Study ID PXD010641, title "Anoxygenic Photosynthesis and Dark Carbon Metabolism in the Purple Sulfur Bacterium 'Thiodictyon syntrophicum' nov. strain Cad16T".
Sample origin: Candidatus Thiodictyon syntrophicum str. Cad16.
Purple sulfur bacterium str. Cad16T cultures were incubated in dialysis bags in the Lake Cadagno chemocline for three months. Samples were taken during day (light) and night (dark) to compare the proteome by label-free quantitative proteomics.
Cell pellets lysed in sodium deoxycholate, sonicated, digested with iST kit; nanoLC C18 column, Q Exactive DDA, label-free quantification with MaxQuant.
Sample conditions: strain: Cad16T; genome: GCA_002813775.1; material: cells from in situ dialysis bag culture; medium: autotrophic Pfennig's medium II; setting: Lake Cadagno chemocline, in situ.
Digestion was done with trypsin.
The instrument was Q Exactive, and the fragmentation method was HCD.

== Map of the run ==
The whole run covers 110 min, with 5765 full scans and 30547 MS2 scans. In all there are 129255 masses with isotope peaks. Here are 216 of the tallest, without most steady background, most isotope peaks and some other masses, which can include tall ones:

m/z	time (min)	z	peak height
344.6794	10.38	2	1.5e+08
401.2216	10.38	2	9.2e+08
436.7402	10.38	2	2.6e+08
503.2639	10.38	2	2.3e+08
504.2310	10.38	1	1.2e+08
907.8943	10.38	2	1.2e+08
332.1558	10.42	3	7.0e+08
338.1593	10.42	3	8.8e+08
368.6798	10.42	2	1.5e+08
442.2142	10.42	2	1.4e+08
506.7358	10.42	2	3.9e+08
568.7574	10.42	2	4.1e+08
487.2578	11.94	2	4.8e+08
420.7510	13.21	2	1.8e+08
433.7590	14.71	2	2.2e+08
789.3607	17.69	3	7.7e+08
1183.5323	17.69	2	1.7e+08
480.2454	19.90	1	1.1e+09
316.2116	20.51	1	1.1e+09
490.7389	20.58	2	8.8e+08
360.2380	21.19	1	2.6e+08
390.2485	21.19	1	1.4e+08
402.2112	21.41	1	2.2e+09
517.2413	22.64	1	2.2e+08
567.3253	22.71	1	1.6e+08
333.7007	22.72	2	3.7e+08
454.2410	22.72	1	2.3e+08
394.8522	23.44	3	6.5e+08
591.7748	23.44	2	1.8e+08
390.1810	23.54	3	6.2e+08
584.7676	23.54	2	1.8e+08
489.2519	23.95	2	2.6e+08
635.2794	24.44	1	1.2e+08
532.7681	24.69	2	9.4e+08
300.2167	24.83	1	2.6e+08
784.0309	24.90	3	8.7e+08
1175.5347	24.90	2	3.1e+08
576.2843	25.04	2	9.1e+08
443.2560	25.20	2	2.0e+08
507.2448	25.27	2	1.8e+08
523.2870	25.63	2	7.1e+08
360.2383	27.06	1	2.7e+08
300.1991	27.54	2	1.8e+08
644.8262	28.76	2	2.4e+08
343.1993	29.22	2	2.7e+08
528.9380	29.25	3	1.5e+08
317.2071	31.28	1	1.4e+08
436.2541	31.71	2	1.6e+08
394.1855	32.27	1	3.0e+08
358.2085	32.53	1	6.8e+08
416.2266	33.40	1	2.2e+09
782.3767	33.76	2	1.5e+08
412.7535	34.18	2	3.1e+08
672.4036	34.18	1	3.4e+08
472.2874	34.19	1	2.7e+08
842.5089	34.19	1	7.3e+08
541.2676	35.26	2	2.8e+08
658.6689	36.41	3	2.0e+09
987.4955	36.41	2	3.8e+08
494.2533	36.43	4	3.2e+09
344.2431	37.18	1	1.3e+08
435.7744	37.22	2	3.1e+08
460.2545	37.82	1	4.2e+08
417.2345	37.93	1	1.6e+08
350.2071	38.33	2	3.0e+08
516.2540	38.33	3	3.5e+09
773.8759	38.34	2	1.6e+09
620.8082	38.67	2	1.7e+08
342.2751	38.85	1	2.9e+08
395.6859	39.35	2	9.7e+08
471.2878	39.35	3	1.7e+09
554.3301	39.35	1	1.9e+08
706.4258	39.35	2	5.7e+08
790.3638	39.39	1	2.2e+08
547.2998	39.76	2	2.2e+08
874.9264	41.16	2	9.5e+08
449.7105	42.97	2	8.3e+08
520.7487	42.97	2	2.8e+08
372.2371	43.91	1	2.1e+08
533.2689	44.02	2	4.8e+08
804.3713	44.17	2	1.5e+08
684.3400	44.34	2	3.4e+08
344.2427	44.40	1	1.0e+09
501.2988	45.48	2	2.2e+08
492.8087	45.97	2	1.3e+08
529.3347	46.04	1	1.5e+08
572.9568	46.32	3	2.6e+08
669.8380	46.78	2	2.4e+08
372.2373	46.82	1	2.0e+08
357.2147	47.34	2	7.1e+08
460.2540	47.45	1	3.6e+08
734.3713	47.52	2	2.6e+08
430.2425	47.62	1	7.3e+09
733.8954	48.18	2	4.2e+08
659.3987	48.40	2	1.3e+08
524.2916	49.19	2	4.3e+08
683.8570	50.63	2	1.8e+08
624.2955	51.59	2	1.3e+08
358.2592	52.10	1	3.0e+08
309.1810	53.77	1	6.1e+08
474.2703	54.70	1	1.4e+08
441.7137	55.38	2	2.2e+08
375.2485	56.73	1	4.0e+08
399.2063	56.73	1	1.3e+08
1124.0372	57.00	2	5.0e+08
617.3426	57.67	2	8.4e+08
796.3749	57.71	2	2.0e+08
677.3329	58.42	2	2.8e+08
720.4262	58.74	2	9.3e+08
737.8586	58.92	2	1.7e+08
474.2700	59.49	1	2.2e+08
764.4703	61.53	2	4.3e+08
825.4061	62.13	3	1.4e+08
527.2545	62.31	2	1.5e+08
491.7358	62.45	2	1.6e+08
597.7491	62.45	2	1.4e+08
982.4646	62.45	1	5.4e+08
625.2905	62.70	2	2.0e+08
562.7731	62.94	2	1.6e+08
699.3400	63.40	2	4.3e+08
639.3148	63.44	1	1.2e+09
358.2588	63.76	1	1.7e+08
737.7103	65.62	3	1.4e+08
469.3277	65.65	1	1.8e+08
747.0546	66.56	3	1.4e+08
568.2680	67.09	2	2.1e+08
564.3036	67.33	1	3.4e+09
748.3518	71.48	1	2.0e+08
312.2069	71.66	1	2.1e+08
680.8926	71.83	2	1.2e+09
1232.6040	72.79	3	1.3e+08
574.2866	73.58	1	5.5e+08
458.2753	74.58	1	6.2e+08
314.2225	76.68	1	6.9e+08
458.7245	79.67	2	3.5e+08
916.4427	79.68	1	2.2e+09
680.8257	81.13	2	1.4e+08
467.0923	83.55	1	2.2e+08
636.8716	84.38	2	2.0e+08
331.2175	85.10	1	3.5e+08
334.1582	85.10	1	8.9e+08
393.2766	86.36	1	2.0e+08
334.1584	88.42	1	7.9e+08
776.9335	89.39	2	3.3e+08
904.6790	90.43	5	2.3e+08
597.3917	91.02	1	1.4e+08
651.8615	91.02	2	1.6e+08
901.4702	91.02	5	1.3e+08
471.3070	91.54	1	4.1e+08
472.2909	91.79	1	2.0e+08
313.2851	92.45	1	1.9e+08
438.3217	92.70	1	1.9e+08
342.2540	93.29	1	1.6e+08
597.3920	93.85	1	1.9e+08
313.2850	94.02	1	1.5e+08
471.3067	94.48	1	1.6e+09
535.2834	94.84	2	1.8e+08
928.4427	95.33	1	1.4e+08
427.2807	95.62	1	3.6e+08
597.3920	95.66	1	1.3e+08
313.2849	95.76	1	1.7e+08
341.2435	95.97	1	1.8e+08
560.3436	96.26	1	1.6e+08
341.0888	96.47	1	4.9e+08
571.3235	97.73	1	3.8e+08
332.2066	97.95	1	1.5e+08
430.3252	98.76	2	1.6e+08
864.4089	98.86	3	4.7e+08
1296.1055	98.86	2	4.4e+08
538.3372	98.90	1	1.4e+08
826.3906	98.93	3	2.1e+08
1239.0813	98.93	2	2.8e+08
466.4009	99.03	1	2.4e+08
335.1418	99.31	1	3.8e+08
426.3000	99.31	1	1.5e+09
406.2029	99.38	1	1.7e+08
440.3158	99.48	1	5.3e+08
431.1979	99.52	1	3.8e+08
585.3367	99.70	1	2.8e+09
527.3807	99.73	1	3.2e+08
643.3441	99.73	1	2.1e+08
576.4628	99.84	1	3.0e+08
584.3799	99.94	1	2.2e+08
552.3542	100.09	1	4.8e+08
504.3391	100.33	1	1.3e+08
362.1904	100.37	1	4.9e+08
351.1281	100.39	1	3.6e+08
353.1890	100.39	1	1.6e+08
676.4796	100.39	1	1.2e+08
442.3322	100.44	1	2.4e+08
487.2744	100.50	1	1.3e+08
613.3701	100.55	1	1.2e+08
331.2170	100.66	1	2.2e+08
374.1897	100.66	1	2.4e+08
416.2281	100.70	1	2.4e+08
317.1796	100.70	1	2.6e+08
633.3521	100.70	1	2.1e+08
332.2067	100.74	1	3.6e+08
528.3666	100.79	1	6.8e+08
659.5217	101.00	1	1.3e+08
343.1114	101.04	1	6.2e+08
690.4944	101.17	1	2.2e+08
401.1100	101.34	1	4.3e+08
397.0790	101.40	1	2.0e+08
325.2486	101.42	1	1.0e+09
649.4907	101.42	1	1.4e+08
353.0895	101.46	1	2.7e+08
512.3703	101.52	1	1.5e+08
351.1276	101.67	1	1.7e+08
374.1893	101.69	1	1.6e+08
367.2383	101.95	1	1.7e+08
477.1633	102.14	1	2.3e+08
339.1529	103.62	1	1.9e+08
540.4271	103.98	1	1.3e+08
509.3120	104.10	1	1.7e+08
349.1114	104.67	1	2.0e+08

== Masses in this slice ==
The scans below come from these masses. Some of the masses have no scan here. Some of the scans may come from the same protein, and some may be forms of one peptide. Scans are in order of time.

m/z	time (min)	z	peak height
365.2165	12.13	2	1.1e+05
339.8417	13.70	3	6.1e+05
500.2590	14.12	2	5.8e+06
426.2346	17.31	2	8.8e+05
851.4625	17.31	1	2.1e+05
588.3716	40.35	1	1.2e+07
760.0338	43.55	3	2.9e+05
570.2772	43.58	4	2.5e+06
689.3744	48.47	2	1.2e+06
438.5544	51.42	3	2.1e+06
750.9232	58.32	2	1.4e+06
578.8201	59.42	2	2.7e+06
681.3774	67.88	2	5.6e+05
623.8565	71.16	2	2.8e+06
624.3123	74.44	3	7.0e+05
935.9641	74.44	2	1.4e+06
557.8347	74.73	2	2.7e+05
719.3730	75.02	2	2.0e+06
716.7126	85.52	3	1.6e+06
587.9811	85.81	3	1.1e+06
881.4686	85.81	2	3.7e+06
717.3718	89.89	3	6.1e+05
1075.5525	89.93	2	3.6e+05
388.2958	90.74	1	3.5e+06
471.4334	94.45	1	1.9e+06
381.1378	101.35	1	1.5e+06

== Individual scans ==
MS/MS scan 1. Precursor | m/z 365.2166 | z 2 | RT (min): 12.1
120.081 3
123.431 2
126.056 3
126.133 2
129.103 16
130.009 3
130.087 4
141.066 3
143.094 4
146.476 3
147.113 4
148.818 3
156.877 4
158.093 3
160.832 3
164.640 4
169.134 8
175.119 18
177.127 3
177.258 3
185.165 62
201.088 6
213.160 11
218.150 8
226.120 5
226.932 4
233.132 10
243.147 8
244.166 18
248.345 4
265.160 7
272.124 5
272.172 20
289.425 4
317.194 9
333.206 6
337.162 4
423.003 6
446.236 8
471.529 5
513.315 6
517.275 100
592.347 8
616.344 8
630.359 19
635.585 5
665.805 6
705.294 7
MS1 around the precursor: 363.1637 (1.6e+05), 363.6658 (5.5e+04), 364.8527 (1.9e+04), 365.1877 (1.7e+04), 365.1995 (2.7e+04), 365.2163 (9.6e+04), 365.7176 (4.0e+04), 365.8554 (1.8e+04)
Interpreted peaks: 175.119 [y1], 317.194 [y3], 446.236 [y4], 517.275 [y5], 630.359 [y6], 213.160 [b2], 158.093 [y1-NH3], 185.165 [a2], 201.088 [internal-AE], 272.124 [internal-AEA]
Sequences that fit:
1. VLAEAAR - 0.80
2. VIAEAAR - 0.10
Protein: AAA+ ATPase domain-containing protein (THSYN_09435, A0A2K8U6D8, Candidatus Thiodictyon)

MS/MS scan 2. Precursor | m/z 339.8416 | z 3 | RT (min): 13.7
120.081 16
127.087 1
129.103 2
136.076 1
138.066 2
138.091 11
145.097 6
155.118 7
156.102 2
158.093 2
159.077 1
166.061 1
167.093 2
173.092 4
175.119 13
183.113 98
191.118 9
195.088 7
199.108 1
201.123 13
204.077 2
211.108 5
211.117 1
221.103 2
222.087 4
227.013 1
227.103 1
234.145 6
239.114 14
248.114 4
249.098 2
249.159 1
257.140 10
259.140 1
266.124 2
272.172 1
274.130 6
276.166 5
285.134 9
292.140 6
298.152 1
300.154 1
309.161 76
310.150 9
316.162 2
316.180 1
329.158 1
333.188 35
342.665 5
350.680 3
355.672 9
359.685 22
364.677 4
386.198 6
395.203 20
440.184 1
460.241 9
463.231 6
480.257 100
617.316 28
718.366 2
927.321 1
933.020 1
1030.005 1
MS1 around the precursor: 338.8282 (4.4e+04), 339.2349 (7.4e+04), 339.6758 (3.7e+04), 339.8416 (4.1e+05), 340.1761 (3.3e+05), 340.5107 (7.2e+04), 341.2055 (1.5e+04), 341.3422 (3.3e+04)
Interpreted peaks: 175.119 [y1], 276.166 [y2], 333.188 [y3], 480.257 [y4], 617.316 [y5], 309.161 [y5 2+], 718.366 [y6], 359.685 [y6 2+], 395.203 [y7 2+], 300.154 [b3], 158.093 [y1-NH3], 259.140 [y2-NH3], 316.162 [y3-NH3], 463.231 [y4-NH3], 350.680 [y6-H2O 2+], 386.198 [y7-H2O 2+], 211.108 [b2-H2O], 201.123 [a2], 145.097 [internal-AT-CO], 159.077 [internal-GT], 173.092 [internal-AT], 211.117 [internal-TH-CO], 221.103 [internal-TH-H2O], 239.114 [internal-TH], 257.140 [internal-HF-CO], 285.134 [internal-HF], 292.140 [internal-ATH-H2O], 310.150 [internal-ATH], 120.081 [immonium F]
Sequences that fit:
1. EVATHFGTR - 0.99
Protein: MurNAc-LAA domain-containing protein (THSYN_32655, A0A2K8UJC4, Candidatus Thiodictyon)

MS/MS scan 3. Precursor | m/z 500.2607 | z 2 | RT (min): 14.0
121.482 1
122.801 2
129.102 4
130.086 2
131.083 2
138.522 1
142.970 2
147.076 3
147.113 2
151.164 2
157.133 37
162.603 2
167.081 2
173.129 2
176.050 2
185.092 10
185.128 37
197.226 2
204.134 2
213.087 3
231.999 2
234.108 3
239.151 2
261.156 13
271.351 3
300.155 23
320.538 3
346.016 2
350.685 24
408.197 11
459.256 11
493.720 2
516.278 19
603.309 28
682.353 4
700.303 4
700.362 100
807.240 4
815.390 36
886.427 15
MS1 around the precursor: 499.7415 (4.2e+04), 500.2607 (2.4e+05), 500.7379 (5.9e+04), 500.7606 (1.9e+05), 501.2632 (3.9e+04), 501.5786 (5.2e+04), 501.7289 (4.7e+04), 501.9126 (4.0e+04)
Interpreted peaks: 147.113 [y1], 204.134 [y2], 261.156 [y3], 459.256 [y5], 516.278 [y6], 603.309 [y7], 700.362 [y8], 350.685 [y8 2+], 815.390 [y9], 408.197 [y9 2+], 886.427 [y10], 185.128 [b2], 300.155 [b3], 129.102 [y1-H2O], 130.086 [y1-NH3], 682.353 [y8-H2O], 157.133 [a2], 167.081 [internal-PS-H2O], 185.092 [internal-PS], 213.087 [internal-DP]
Sequences that fit:
1. LADPSGPTGGK - 0.99
Protein: Heterodisulfide reductase subunit A (THSYN_16440, A0A2K8UA17, Candidatus Thiodictyon)

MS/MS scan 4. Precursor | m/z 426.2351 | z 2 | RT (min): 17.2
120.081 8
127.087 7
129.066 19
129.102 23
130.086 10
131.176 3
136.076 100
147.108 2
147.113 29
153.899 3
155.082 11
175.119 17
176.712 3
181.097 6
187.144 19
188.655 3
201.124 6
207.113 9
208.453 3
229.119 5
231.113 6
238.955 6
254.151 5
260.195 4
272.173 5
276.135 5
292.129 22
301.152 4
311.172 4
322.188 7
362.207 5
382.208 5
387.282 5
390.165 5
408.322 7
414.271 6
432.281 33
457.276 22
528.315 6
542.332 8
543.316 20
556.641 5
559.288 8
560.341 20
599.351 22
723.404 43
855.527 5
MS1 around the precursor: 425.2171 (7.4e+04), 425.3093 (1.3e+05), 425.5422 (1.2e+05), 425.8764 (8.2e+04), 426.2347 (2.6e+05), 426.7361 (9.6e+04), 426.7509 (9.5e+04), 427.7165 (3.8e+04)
Interpreted peaks: 147.113 [y1], 260.195 [y2], 432.281 [y4], 560.341 [y5], 723.404 [y6], 362.207 [y6 2+], 129.066 [b2], 292.129 [b3], 129.102 [y1-H2O], 130.086 [y1-NH3], 414.271 [y4-H2O], 542.332 [y5-H2O], 543.316 [y5-NH3], 301.152 [internal-QAT], 136.076 [immonium Y]
Sequences that fit:
1. GAYQATLK - 0.99
Protein: Heterodisulfide reductase subunit A (THSYN_16440, A0A2K8UA17, Candidatus Thiodictyon)

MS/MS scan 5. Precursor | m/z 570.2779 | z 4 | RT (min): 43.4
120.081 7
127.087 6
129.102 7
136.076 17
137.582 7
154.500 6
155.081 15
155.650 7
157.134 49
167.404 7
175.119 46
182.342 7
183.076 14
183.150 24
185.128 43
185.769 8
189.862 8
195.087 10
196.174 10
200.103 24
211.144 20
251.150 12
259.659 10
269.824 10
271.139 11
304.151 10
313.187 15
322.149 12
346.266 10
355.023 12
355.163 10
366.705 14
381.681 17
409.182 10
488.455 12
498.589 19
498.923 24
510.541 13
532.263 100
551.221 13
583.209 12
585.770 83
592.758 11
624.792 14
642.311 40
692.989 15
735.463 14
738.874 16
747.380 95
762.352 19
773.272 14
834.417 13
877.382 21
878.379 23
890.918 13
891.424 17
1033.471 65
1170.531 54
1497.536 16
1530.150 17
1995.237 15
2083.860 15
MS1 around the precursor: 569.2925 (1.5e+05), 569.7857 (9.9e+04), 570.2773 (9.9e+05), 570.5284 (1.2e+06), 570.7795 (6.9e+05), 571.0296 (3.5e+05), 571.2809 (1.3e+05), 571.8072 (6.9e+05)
Interpreted peaks: 175.119 [y1], 532.263 [y4], 762.352 [y6], 381.681 [y6 2+], 877.382 [y7], 1033.471 [y9], 1170.531 [y10], 585.770 [y10 2+], 642.311 [y11 2+], 747.380 [y13 2+], 498.589 [y13 3+], 185.128 [b2], 313.187 [b3], 322.149 [y5-H2O 2+], 157.134 [a2], 183.150 [internal-PI-CO], 195.087 [internal-HG], 200.103 [internal-AQ], 211.144 [internal-PI], 251.150 [internal-LH], 271.139 [internal-AQA], 409.182 [internal-HGVD], 136.076 [immonium Y], 498.923 [y13 3+ isotope], 878.379 [y7 isotope]
Sequences that fit:
1. IAQADNGDPILHGVDTEGYHR - 0.99
Protein: Heterodisulfide reductase subunit A (THSYN_16440, A0A2K8UA17, Candidatus Thiodictyon)

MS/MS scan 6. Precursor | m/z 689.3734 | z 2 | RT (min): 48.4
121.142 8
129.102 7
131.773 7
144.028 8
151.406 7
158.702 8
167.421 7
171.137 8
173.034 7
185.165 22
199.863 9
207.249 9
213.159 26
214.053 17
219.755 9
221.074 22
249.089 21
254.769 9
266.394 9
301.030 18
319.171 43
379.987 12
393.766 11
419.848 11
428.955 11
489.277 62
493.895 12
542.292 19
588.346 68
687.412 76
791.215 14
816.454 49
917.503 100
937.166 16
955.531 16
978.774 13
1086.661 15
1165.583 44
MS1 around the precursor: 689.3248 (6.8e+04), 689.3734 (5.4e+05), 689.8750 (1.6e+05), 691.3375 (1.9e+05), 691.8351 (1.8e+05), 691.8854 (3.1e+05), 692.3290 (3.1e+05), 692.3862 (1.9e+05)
Interpreted peaks: 319.171 [y3], 489.277 [y5], 588.346 [y6], 687.412 [y7], 816.454 [y8], 917.503 [y9], 1165.583 [y11], 213.159 [b2], 185.165 [a2], 249.089 [internal-TM[+15.9949]]
Sequences that fit:
1. VLTM[+15.9949]TEVVGISGR - 0.99
Protein: Heterodisulfide reductase subunit A (THSYN_16440, A0A2K8UA17, Candidatus Thiodictyon)

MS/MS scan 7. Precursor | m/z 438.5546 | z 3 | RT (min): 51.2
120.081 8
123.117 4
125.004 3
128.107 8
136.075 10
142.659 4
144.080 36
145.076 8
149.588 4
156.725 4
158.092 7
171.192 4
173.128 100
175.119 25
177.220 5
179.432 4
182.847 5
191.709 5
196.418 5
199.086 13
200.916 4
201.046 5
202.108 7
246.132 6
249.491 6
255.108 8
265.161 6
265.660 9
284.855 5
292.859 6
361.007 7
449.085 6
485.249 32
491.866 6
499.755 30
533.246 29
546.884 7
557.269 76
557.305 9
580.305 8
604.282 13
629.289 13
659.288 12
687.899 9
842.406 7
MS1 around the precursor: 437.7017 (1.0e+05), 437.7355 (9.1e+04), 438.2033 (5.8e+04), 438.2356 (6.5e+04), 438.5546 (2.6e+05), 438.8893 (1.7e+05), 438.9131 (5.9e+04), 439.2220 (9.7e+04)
Interpreted peaks: 175.119 [y1], 485.249 [y3], 842.406 [y6], 499.755 [y7 2+], 557.269 [y8 2+], 158.092 [y1-NH3], 173.128 [a2], 120.081 [immonium F], 136.075 [immonium Y]
Sequences that fit:
1. SIDRLEDFYR - 0.99
Protein: Heterodisulfide reductase subunit A (THSYN_16440, A0A2K8UA17, Candidatus Thiodictyon)

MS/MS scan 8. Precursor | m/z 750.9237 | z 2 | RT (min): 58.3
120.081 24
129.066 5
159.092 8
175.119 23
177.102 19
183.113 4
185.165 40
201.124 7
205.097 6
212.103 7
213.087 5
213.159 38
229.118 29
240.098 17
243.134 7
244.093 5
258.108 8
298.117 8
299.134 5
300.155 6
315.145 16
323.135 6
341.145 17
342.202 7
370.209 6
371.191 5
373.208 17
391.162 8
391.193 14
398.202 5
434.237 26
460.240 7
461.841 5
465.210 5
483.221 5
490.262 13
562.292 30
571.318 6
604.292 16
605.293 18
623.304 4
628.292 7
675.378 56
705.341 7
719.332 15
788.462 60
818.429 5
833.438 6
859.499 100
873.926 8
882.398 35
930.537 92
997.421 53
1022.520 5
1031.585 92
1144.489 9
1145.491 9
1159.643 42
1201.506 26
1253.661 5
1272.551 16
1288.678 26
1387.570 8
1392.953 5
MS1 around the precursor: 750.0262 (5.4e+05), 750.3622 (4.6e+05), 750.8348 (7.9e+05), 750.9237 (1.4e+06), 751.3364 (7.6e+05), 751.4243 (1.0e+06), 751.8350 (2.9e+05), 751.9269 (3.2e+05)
Interpreted peaks: 175.119 [y1], 434.237 [y4], 562.292 [y5], 675.378 [y6], 788.462 [y7], 859.499 [y8], 930.537 [y9], 1031.585 [y10], 1159.643 [y11], 1288.678 [y12], 213.159 [b2], 342.202 [b3], 185.165 [a2], 240.098 [internal-EQ-H2O], 243.134 [internal-LE], 258.108 [internal-EQ], 371.191 [internal-LEQ]
Sequences that fit:
1. VLEQTAALLQTSAR - 0.99
Protein: MurNAc-LAA domain-containing protein (THSYN_32655, A0A2K8UJC4, Candidatus Thiodictyon)
Looks chimeric with: IDAGFDYNDVTDR, 2+, precursor 750.84. Ions: 229.118 [b2], 300.155 [b3], 391.193 [y3], 490.262 [y4], 605.293 [y5], 719.332 [y6], 882.398 [y7], 997.421 [y8], 1144.489 [y9], 1201.506 [y10], 1272.551 [y11], 1387.570 [y12]

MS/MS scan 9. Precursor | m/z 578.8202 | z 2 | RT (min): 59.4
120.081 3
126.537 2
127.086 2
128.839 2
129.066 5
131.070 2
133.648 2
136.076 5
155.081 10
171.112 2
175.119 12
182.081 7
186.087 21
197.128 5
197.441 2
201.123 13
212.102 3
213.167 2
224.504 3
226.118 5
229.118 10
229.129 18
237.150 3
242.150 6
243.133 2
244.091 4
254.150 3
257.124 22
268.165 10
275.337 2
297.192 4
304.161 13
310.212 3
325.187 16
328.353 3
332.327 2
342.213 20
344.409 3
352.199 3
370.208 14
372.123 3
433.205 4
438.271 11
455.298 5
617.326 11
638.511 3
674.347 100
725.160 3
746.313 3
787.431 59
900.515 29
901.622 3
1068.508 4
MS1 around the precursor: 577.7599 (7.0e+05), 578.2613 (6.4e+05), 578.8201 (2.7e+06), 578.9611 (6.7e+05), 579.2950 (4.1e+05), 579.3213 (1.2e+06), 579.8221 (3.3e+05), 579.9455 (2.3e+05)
Interpreted peaks: 175.119 [y1], 304.161 [y2], 433.205 [y3], 617.326 [y5], 674.347 [y6], 787.431 [y7], 900.515 [y8], 129.066 [b2], 186.087 [b3], 257.124 [b4], 370.208 [b5], 352.199 [b5-H2O], 229.129 [a4], 342.213 [a5], 171.112 [internal-LG], 242.150 [internal-GAL], 243.133 [internal-IE]
Sequences that fit:
1. GAGALLGAIEER - 0.99
Protein: NADH-quinone oxidoreductase subunit E (THSYN_09495, A0A2K8U6G4, Candidatus Thiodictyon)

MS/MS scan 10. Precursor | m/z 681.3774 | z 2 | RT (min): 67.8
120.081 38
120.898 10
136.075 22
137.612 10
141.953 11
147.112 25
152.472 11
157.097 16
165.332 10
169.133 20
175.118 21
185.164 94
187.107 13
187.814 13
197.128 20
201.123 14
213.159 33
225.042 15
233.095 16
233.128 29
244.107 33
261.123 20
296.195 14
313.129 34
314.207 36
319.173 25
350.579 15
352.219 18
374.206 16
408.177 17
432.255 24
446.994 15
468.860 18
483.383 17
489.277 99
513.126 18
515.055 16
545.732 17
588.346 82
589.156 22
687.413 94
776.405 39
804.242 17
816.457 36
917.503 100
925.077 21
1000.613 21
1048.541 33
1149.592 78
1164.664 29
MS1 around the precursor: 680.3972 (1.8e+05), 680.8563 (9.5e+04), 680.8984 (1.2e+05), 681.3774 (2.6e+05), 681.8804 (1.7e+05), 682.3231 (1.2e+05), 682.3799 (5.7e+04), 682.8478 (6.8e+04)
Against scan 6, the neutral mass is about 15.99 Da lighter. Recurring here: that scan's b2, y3, y5, y6, y7, y8 and y9. Moved by the same mass: that scan's y11 to 1149.592.
Interpreted peaks: 175.118 [y1], 319.173 [y3], 432.255 [y4], 489.277 [y5], 588.346 [y6], 687.413 [y7], 816.457 [y8], 917.503 [y9], 1048.541 [y10], 1149.592 [y11], 213.159 [b2], 314.207 [b3], 296.195 [b3-H2O], 185.164 [a2], 157.097 [internal-VG], 201.123 [internal-IS], 233.095 [internal-TM]
Sequences that fit:
1. VLTMTEVVGISGR - 0.99
Protein: Heterodisulfide reductase subunit A (THSYN_16440, A0A2K8UA17, Candidatus Thiodictyon)

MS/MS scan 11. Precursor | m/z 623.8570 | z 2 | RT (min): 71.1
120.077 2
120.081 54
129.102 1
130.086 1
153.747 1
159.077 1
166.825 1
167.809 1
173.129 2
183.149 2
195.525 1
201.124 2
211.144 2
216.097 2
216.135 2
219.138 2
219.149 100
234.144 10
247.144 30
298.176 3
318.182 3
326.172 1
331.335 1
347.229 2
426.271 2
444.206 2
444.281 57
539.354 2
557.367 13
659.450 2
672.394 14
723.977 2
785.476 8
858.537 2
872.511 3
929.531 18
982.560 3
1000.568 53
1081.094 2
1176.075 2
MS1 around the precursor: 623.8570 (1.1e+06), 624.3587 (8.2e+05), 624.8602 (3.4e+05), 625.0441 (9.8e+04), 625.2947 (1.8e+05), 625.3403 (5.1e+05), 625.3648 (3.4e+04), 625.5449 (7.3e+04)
Interpreted peaks: 234.144 [y2], 347.229 [y3], 444.281 [y4], 557.367 [y5], 672.394 [y6], 785.476 [y7], 872.511 [y8], 929.531 [y9], 1000.568 [y10], 247.144 [b2], 318.182 [b3], 129.102 [y1-H2O], 130.086 [y1-NH3], 216.135 [y2-H2O], 426.271 [y4-H2O], 539.354 [y5-H2O], 982.560 [y10-H2O], 219.149 [a2], 173.129 [internal-SL-CO], 183.149 [internal-LP-CO], 201.124 [internal-SL], 211.144 [internal-LP], 216.097 [internal-AGS], 298.176 [internal-PLS], 326.172 [internal-DLP], 120.081 [immonium F]
Sequences that fit:
1. FVAGSLDLPLSK - 0.99
Protein: NADH-quinone oxidoreductase subunit E (THSYN_09495, A0A2K8U6G4, Candidatus Thiodictyon)

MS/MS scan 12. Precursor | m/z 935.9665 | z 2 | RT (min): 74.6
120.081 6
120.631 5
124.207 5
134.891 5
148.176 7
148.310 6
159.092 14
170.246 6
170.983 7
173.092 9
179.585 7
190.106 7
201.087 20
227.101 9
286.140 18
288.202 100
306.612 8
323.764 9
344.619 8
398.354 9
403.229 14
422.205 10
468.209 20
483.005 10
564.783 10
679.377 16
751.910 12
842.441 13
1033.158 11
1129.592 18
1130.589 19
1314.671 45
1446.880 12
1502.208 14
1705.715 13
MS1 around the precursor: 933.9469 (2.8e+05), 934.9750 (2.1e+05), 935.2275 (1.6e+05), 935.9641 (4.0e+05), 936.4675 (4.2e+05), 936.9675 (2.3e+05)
Interpreted peaks: 288.202 [y2], 403.229 [y3], 679.377 [y5], 842.441 [y6], 1129.592 [y9], 1314.671 [y11], 201.087 [b2], 468.209 [b5-H2O], 173.092 [a2], 286.140 [internal-LGD], 1130.589 [y9 isotope]
Sequences that fit:
1. EALGDAGQSTVYYIDIR - 0.90
Protein: Heterodisulfide reductase subunit A (THSYN_16440, A0A2K8UA17, Candidatus Thiodictyon)

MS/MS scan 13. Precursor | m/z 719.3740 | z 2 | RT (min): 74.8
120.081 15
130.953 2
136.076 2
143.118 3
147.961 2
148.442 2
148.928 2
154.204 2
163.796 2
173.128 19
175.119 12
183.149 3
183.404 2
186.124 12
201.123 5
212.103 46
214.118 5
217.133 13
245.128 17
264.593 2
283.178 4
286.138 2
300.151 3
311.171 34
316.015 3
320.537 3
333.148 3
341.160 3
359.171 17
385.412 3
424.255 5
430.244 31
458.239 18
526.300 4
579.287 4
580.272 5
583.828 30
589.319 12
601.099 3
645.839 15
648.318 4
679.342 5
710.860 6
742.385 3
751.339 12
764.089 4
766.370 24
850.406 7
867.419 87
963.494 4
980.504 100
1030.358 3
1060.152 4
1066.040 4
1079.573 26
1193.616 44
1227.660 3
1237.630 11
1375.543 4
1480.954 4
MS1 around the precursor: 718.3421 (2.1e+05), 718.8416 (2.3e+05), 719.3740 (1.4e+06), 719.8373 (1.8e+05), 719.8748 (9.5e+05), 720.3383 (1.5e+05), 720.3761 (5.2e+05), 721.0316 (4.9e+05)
Interpreted peaks: 175.119 [y1], 580.272 [y4], 679.342 [y5], 766.370 [y6], 867.419 [y7], 980.504 [y8], 1079.573 [y9], 1193.616 [y10], 645.839 [y11 2+], 245.128 [b2], 359.171 [b3], 458.239 [b4], 341.160 [b3-H2O], 217.133 [a2], 430.244 [a4], 710.860 [precursor-NH3 2+], 186.124 [internal-NV-CO], 212.103 [internal-PN], 214.118 [internal-NV], 311.171 [internal-PNV], 424.255 [internal-PNVI], 120.081 [immonium F]
Sequences that fit:
1. FPNVITSVEFER - 0.99
Protein: Heterodisulfide reductase subunit A (THSYN_16440, A0A2K8UA17, Candidatus Thiodictyon)
Looks chimeric with: DTMQLVGDFAGER, 2+, precursor 719.84. Ions: 579.287 [y5], 751.339 [y7], 850.406 [y8], 963.494 [y9]

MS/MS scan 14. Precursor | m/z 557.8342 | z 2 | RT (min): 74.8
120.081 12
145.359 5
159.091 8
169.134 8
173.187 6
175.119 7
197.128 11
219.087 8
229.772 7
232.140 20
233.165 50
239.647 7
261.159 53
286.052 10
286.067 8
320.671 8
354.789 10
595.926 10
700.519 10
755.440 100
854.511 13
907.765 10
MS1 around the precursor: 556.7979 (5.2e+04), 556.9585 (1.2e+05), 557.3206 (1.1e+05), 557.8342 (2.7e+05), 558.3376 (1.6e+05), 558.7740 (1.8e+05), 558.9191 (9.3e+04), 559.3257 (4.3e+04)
Interpreted peaks: 175.119 [y1], 232.140 [y2], 755.440 [y7], 854.511 [y8], 261.159 [b2], 233.165 [a2], 169.134 [internal-VP-CO], 197.128 [internal-VP], 120.081 [immonium F]
Sequences that fit:
1. LFVPVVIDGR - 0.90
Protein: AAA+ ATPase domain-containing protein (THSYN_09435, A0A2K8U6D8, Candidatus Thiodictyon)

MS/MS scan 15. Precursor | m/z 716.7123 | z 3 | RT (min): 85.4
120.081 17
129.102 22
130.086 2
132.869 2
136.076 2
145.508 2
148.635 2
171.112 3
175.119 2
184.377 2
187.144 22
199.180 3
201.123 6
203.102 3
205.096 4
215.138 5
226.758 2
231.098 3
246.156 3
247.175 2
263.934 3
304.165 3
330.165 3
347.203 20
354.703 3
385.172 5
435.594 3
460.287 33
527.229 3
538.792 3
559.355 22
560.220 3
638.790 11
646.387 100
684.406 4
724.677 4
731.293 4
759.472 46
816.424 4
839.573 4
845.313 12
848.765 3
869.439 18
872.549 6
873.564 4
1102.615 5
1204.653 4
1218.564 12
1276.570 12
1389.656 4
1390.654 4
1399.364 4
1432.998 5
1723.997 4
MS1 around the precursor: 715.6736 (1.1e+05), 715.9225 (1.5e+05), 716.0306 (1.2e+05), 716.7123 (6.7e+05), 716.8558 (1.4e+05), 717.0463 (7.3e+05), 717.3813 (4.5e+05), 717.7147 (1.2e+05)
Interpreted peaks: 175.119 [y1], 246.156 [y2], 347.203 [y3], 460.287 [y4], 559.355 [y5], 646.387 [y6], 759.472 [y7], 872.549 [y8], 1102.615 [y10], 205.096 [b2], 304.165 [b3], 816.424 [b8], 1276.570 [b12], 638.790 [b12 2+], 1389.656 [b13], 187.144 [internal-LT-CO], 201.123 [internal-LS], 203.102 [internal-TT], 215.138 [internal-LT], 231.098 [internal-ET], 385.172 [internal-PGET], 120.081 [immonium F], 1390.654 [b13 isotope]
Sequences that fit:
1. FGVKPGETTEDDLLSVLTAR - 0.99
Protein: NADH-quinone oxidoreductase subunit E (THSYN_09495, A0A2K8U6G4, Candidatus Thiodictyon)

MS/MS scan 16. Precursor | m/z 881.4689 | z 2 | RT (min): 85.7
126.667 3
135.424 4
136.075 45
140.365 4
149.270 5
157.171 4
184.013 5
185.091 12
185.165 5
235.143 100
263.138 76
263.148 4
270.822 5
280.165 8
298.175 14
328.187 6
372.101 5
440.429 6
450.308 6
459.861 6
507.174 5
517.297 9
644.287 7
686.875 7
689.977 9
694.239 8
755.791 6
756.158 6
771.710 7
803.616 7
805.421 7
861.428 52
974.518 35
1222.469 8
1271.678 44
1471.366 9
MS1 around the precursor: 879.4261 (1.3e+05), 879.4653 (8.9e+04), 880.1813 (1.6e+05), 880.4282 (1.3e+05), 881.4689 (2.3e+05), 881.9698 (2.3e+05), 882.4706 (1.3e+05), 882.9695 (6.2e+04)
Interpreted peaks: 517.297 [y5], 861.428 [y9], 974.518 [y10], 1271.678 [y13], 263.138 [b2], 235.143 [a2], 185.091 [internal-PS], 280.165 [internal-PSI-H2O], 298.175 [internal-PSI], 328.187 [internal-VLD], 136.075 [immonium Y]
Sequences that fit:
1. YVLDPSIIGTADADLAK - 0.90
Protein: Heterodisulfide reductase subunit A (THSYN_16440, A0A2K8UA17, Candidatus Thiodictyon)

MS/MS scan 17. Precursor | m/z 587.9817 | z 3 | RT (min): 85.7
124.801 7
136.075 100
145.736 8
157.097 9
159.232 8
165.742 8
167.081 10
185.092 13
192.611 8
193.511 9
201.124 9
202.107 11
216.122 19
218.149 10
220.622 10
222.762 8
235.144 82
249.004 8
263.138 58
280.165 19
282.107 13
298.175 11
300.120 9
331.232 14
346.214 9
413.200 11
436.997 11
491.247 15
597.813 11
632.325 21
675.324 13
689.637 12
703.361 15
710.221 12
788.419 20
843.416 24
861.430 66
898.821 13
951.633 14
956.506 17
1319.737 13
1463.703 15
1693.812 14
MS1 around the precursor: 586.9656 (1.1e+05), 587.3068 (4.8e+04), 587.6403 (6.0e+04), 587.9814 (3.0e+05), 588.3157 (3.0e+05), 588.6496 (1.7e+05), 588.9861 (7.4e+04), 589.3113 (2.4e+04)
Interpreted peaks: 218.149 [y2], 331.232 [y3], 632.325 [y6], 703.361 [y7], 861.430 [y9], 263.138 [b2], 491.247 [b4], 675.324 [b6], 788.419 [b7], 201.124 [y2-NH3], 843.416 [y9-H2O], 956.506 [y10-H2O], 235.144 [a2], 157.097 [internal-PS-CO], 167.081 [internal-PS-H2O], 185.092 [internal-PS], 280.165 [internal-PSI-H2O], 282.107 [internal-DPS-H2O], 298.175 [internal-PSI], 300.120 [internal-DPS], 413.200 [internal-LDPS], 136.075 [immonium Y]
Sequences that fit:
1. YVLDPSIIGTADADLAK - 0.99
Protein: Heterodisulfide reductase subunit A (THSYN_16440, A0A2K8UA17, Candidatus Thiodictyon)

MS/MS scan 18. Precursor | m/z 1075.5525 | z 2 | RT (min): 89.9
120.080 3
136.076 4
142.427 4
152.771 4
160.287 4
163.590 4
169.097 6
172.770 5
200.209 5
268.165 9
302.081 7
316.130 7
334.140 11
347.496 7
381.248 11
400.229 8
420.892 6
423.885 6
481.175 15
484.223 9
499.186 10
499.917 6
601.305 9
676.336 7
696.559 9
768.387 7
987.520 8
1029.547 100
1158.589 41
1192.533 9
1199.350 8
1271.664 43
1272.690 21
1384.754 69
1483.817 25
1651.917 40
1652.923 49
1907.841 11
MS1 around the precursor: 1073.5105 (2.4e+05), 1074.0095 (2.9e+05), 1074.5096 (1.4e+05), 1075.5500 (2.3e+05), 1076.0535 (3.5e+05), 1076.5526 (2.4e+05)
Interpreted peaks: 400.229 [y3], 601.305 [y5], 1029.547 [y9], 1158.589 [y10], 1271.664 [y11], 1384.754 [y12], 1483.817 [y13], 1651.917 [y15], 499.186 [b4], 334.140 [b3-H2O], 481.175 [b4-H2O], 169.097 [internal-PA], 268.165 [internal-PAV], 316.130 [internal-M[+15.9949]PA], 381.248 [internal-PAVL], 120.080 [immonium F], 136.076 [immonium Y], 1652.923 [y15 isotope]
Sequences that fit:
1. YTSM[+15.9949]PAVLLEPLFASNPQR - 0.90
Protein: MurNAc-LAA domain-containing protein (THSYN_32655, A0A2K8UJC4, Candidatus Thiodictyon)

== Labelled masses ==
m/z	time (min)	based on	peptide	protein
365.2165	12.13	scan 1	VLAEAAR (I or L uncertain)	AAA+ ATPase domain-containing protein (A0A2K8U6D8)
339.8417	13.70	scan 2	EVATHFGTR	MurNAc-LAA domain-containing protein (A0A2K8UJC4)
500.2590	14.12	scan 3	LADPSGPTGGK	Heterodisulfide reductase subunit A (A0A2K8UA17)
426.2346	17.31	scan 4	GAYQATLK	Heterodisulfide reductase subunit A (A0A2K8UA17)
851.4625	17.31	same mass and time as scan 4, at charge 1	GAYQATLK	Heterodisulfide reductase subunit A (A0A2K8UA17)
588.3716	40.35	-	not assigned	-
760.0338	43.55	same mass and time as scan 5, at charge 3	IAQADNGDPILHGVDTEGYHR	Heterodisulfide reductase subunit A (A0A2K8UA17)
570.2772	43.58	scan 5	IAQADNGDPILHGVDTEGYHR	Heterodisulfide reductase subunit A (A0A2K8UA17)
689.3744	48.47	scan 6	VLTM[+15.9949]TEVVGISGR	Heterodisulfide reductase subunit A (A0A2K8UA17)
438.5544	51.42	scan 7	SIDRLEDFYR	Heterodisulfide reductase subunit A (A0A2K8UA17)
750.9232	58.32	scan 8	VLEQTAALLQTSAR	MurNAc-LAA domain-containing protein (A0A2K8UJC4)
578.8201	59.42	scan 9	GAGALLGAIEER	NADH-quinone oxidoreductase subunit E (A0A2K8U6G4)
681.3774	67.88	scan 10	VLTMTEVVGISGR	Heterodisulfide reductase subunit A (A0A2K8UA17)
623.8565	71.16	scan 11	FVAGSLDLPLSK	NADH-quinone oxidoreductase subunit E (A0A2K8U6G4)
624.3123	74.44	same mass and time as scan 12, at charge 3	EALGDAGQSTVYYIDIR	Heterodisulfide reductase subunit A (A0A2K8UA17)
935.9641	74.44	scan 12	EALGDAGQSTVYYIDIR	Heterodisulfide reductase subunit A (A0A2K8UA17)
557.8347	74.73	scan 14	LFVPVVIDGR	AAA+ ATPase domain-containing protein (A0A2K8U6D8)
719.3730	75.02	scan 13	FPNVITSVEFER	Heterodisulfide reductase subunit A (A0A2K8UA17)
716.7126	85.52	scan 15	FGVKPGETTEDDLLSVLTAR	NADH-quinone oxidoreductase subunit E (A0A2K8U6G4)
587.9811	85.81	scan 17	YVLDPSIIGTADADLAK	Heterodisulfide reductase subunit A (A0A2K8UA17)
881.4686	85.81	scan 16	YVLDPSIIGTADADLAK	Heterodisulfide reductase subunit A (A0A2K8UA17)
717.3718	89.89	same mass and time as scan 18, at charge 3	YTSM[+15.9949]PAVLLEPLFASNPQR	MurNAc-LAA domain-containing protein (A0A2K8UJC4)
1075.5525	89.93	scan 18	YTSM[+15.9949]PAVLLEPLFASNPQR	MurNAc-LAA domain-containing protein (A0A2K8UJC4)
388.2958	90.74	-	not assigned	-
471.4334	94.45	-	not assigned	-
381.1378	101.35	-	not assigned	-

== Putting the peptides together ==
- Scans 1 and 14: 2 peptides of AAA+ ATPase domain-containing protein (THSYN_09435, A0A2K8U6D8, Candidatus Thiodictyon). These scans cover residues 69-78 and 243-249 of its 308 residues.
- Scans 2, 8 and 18: 3 peptides of MurNAc-LAA domain-containing protein (THSYN_32655, A0A2K8UJC4, Candidatus Thiodictyon). These scans cover residues 64-72, 94-112 and 176-189 of its 232 residues.
- Scans 3, 4, 5, 6, 7, 10, 12, 13, 16 and 17: 8 peptides of Heterodisulfide reductase subunit A (THSYN_16440, A0A2K8UA17, Candidatus Thiodictyon). These scans cover residues 79-91, 93-100, 150-166, 212-234, 281-307 and 325-345 of its 426 residues.
- Scans 9, 11 and 15: 3 peptides of NADH-quinone oxidoreductase subunit E (THSYN_09495, A0A2K8U6G4, Candidatus Thiodictyon). These scans cover residues 55-66 and 99-130 of its 166 residues.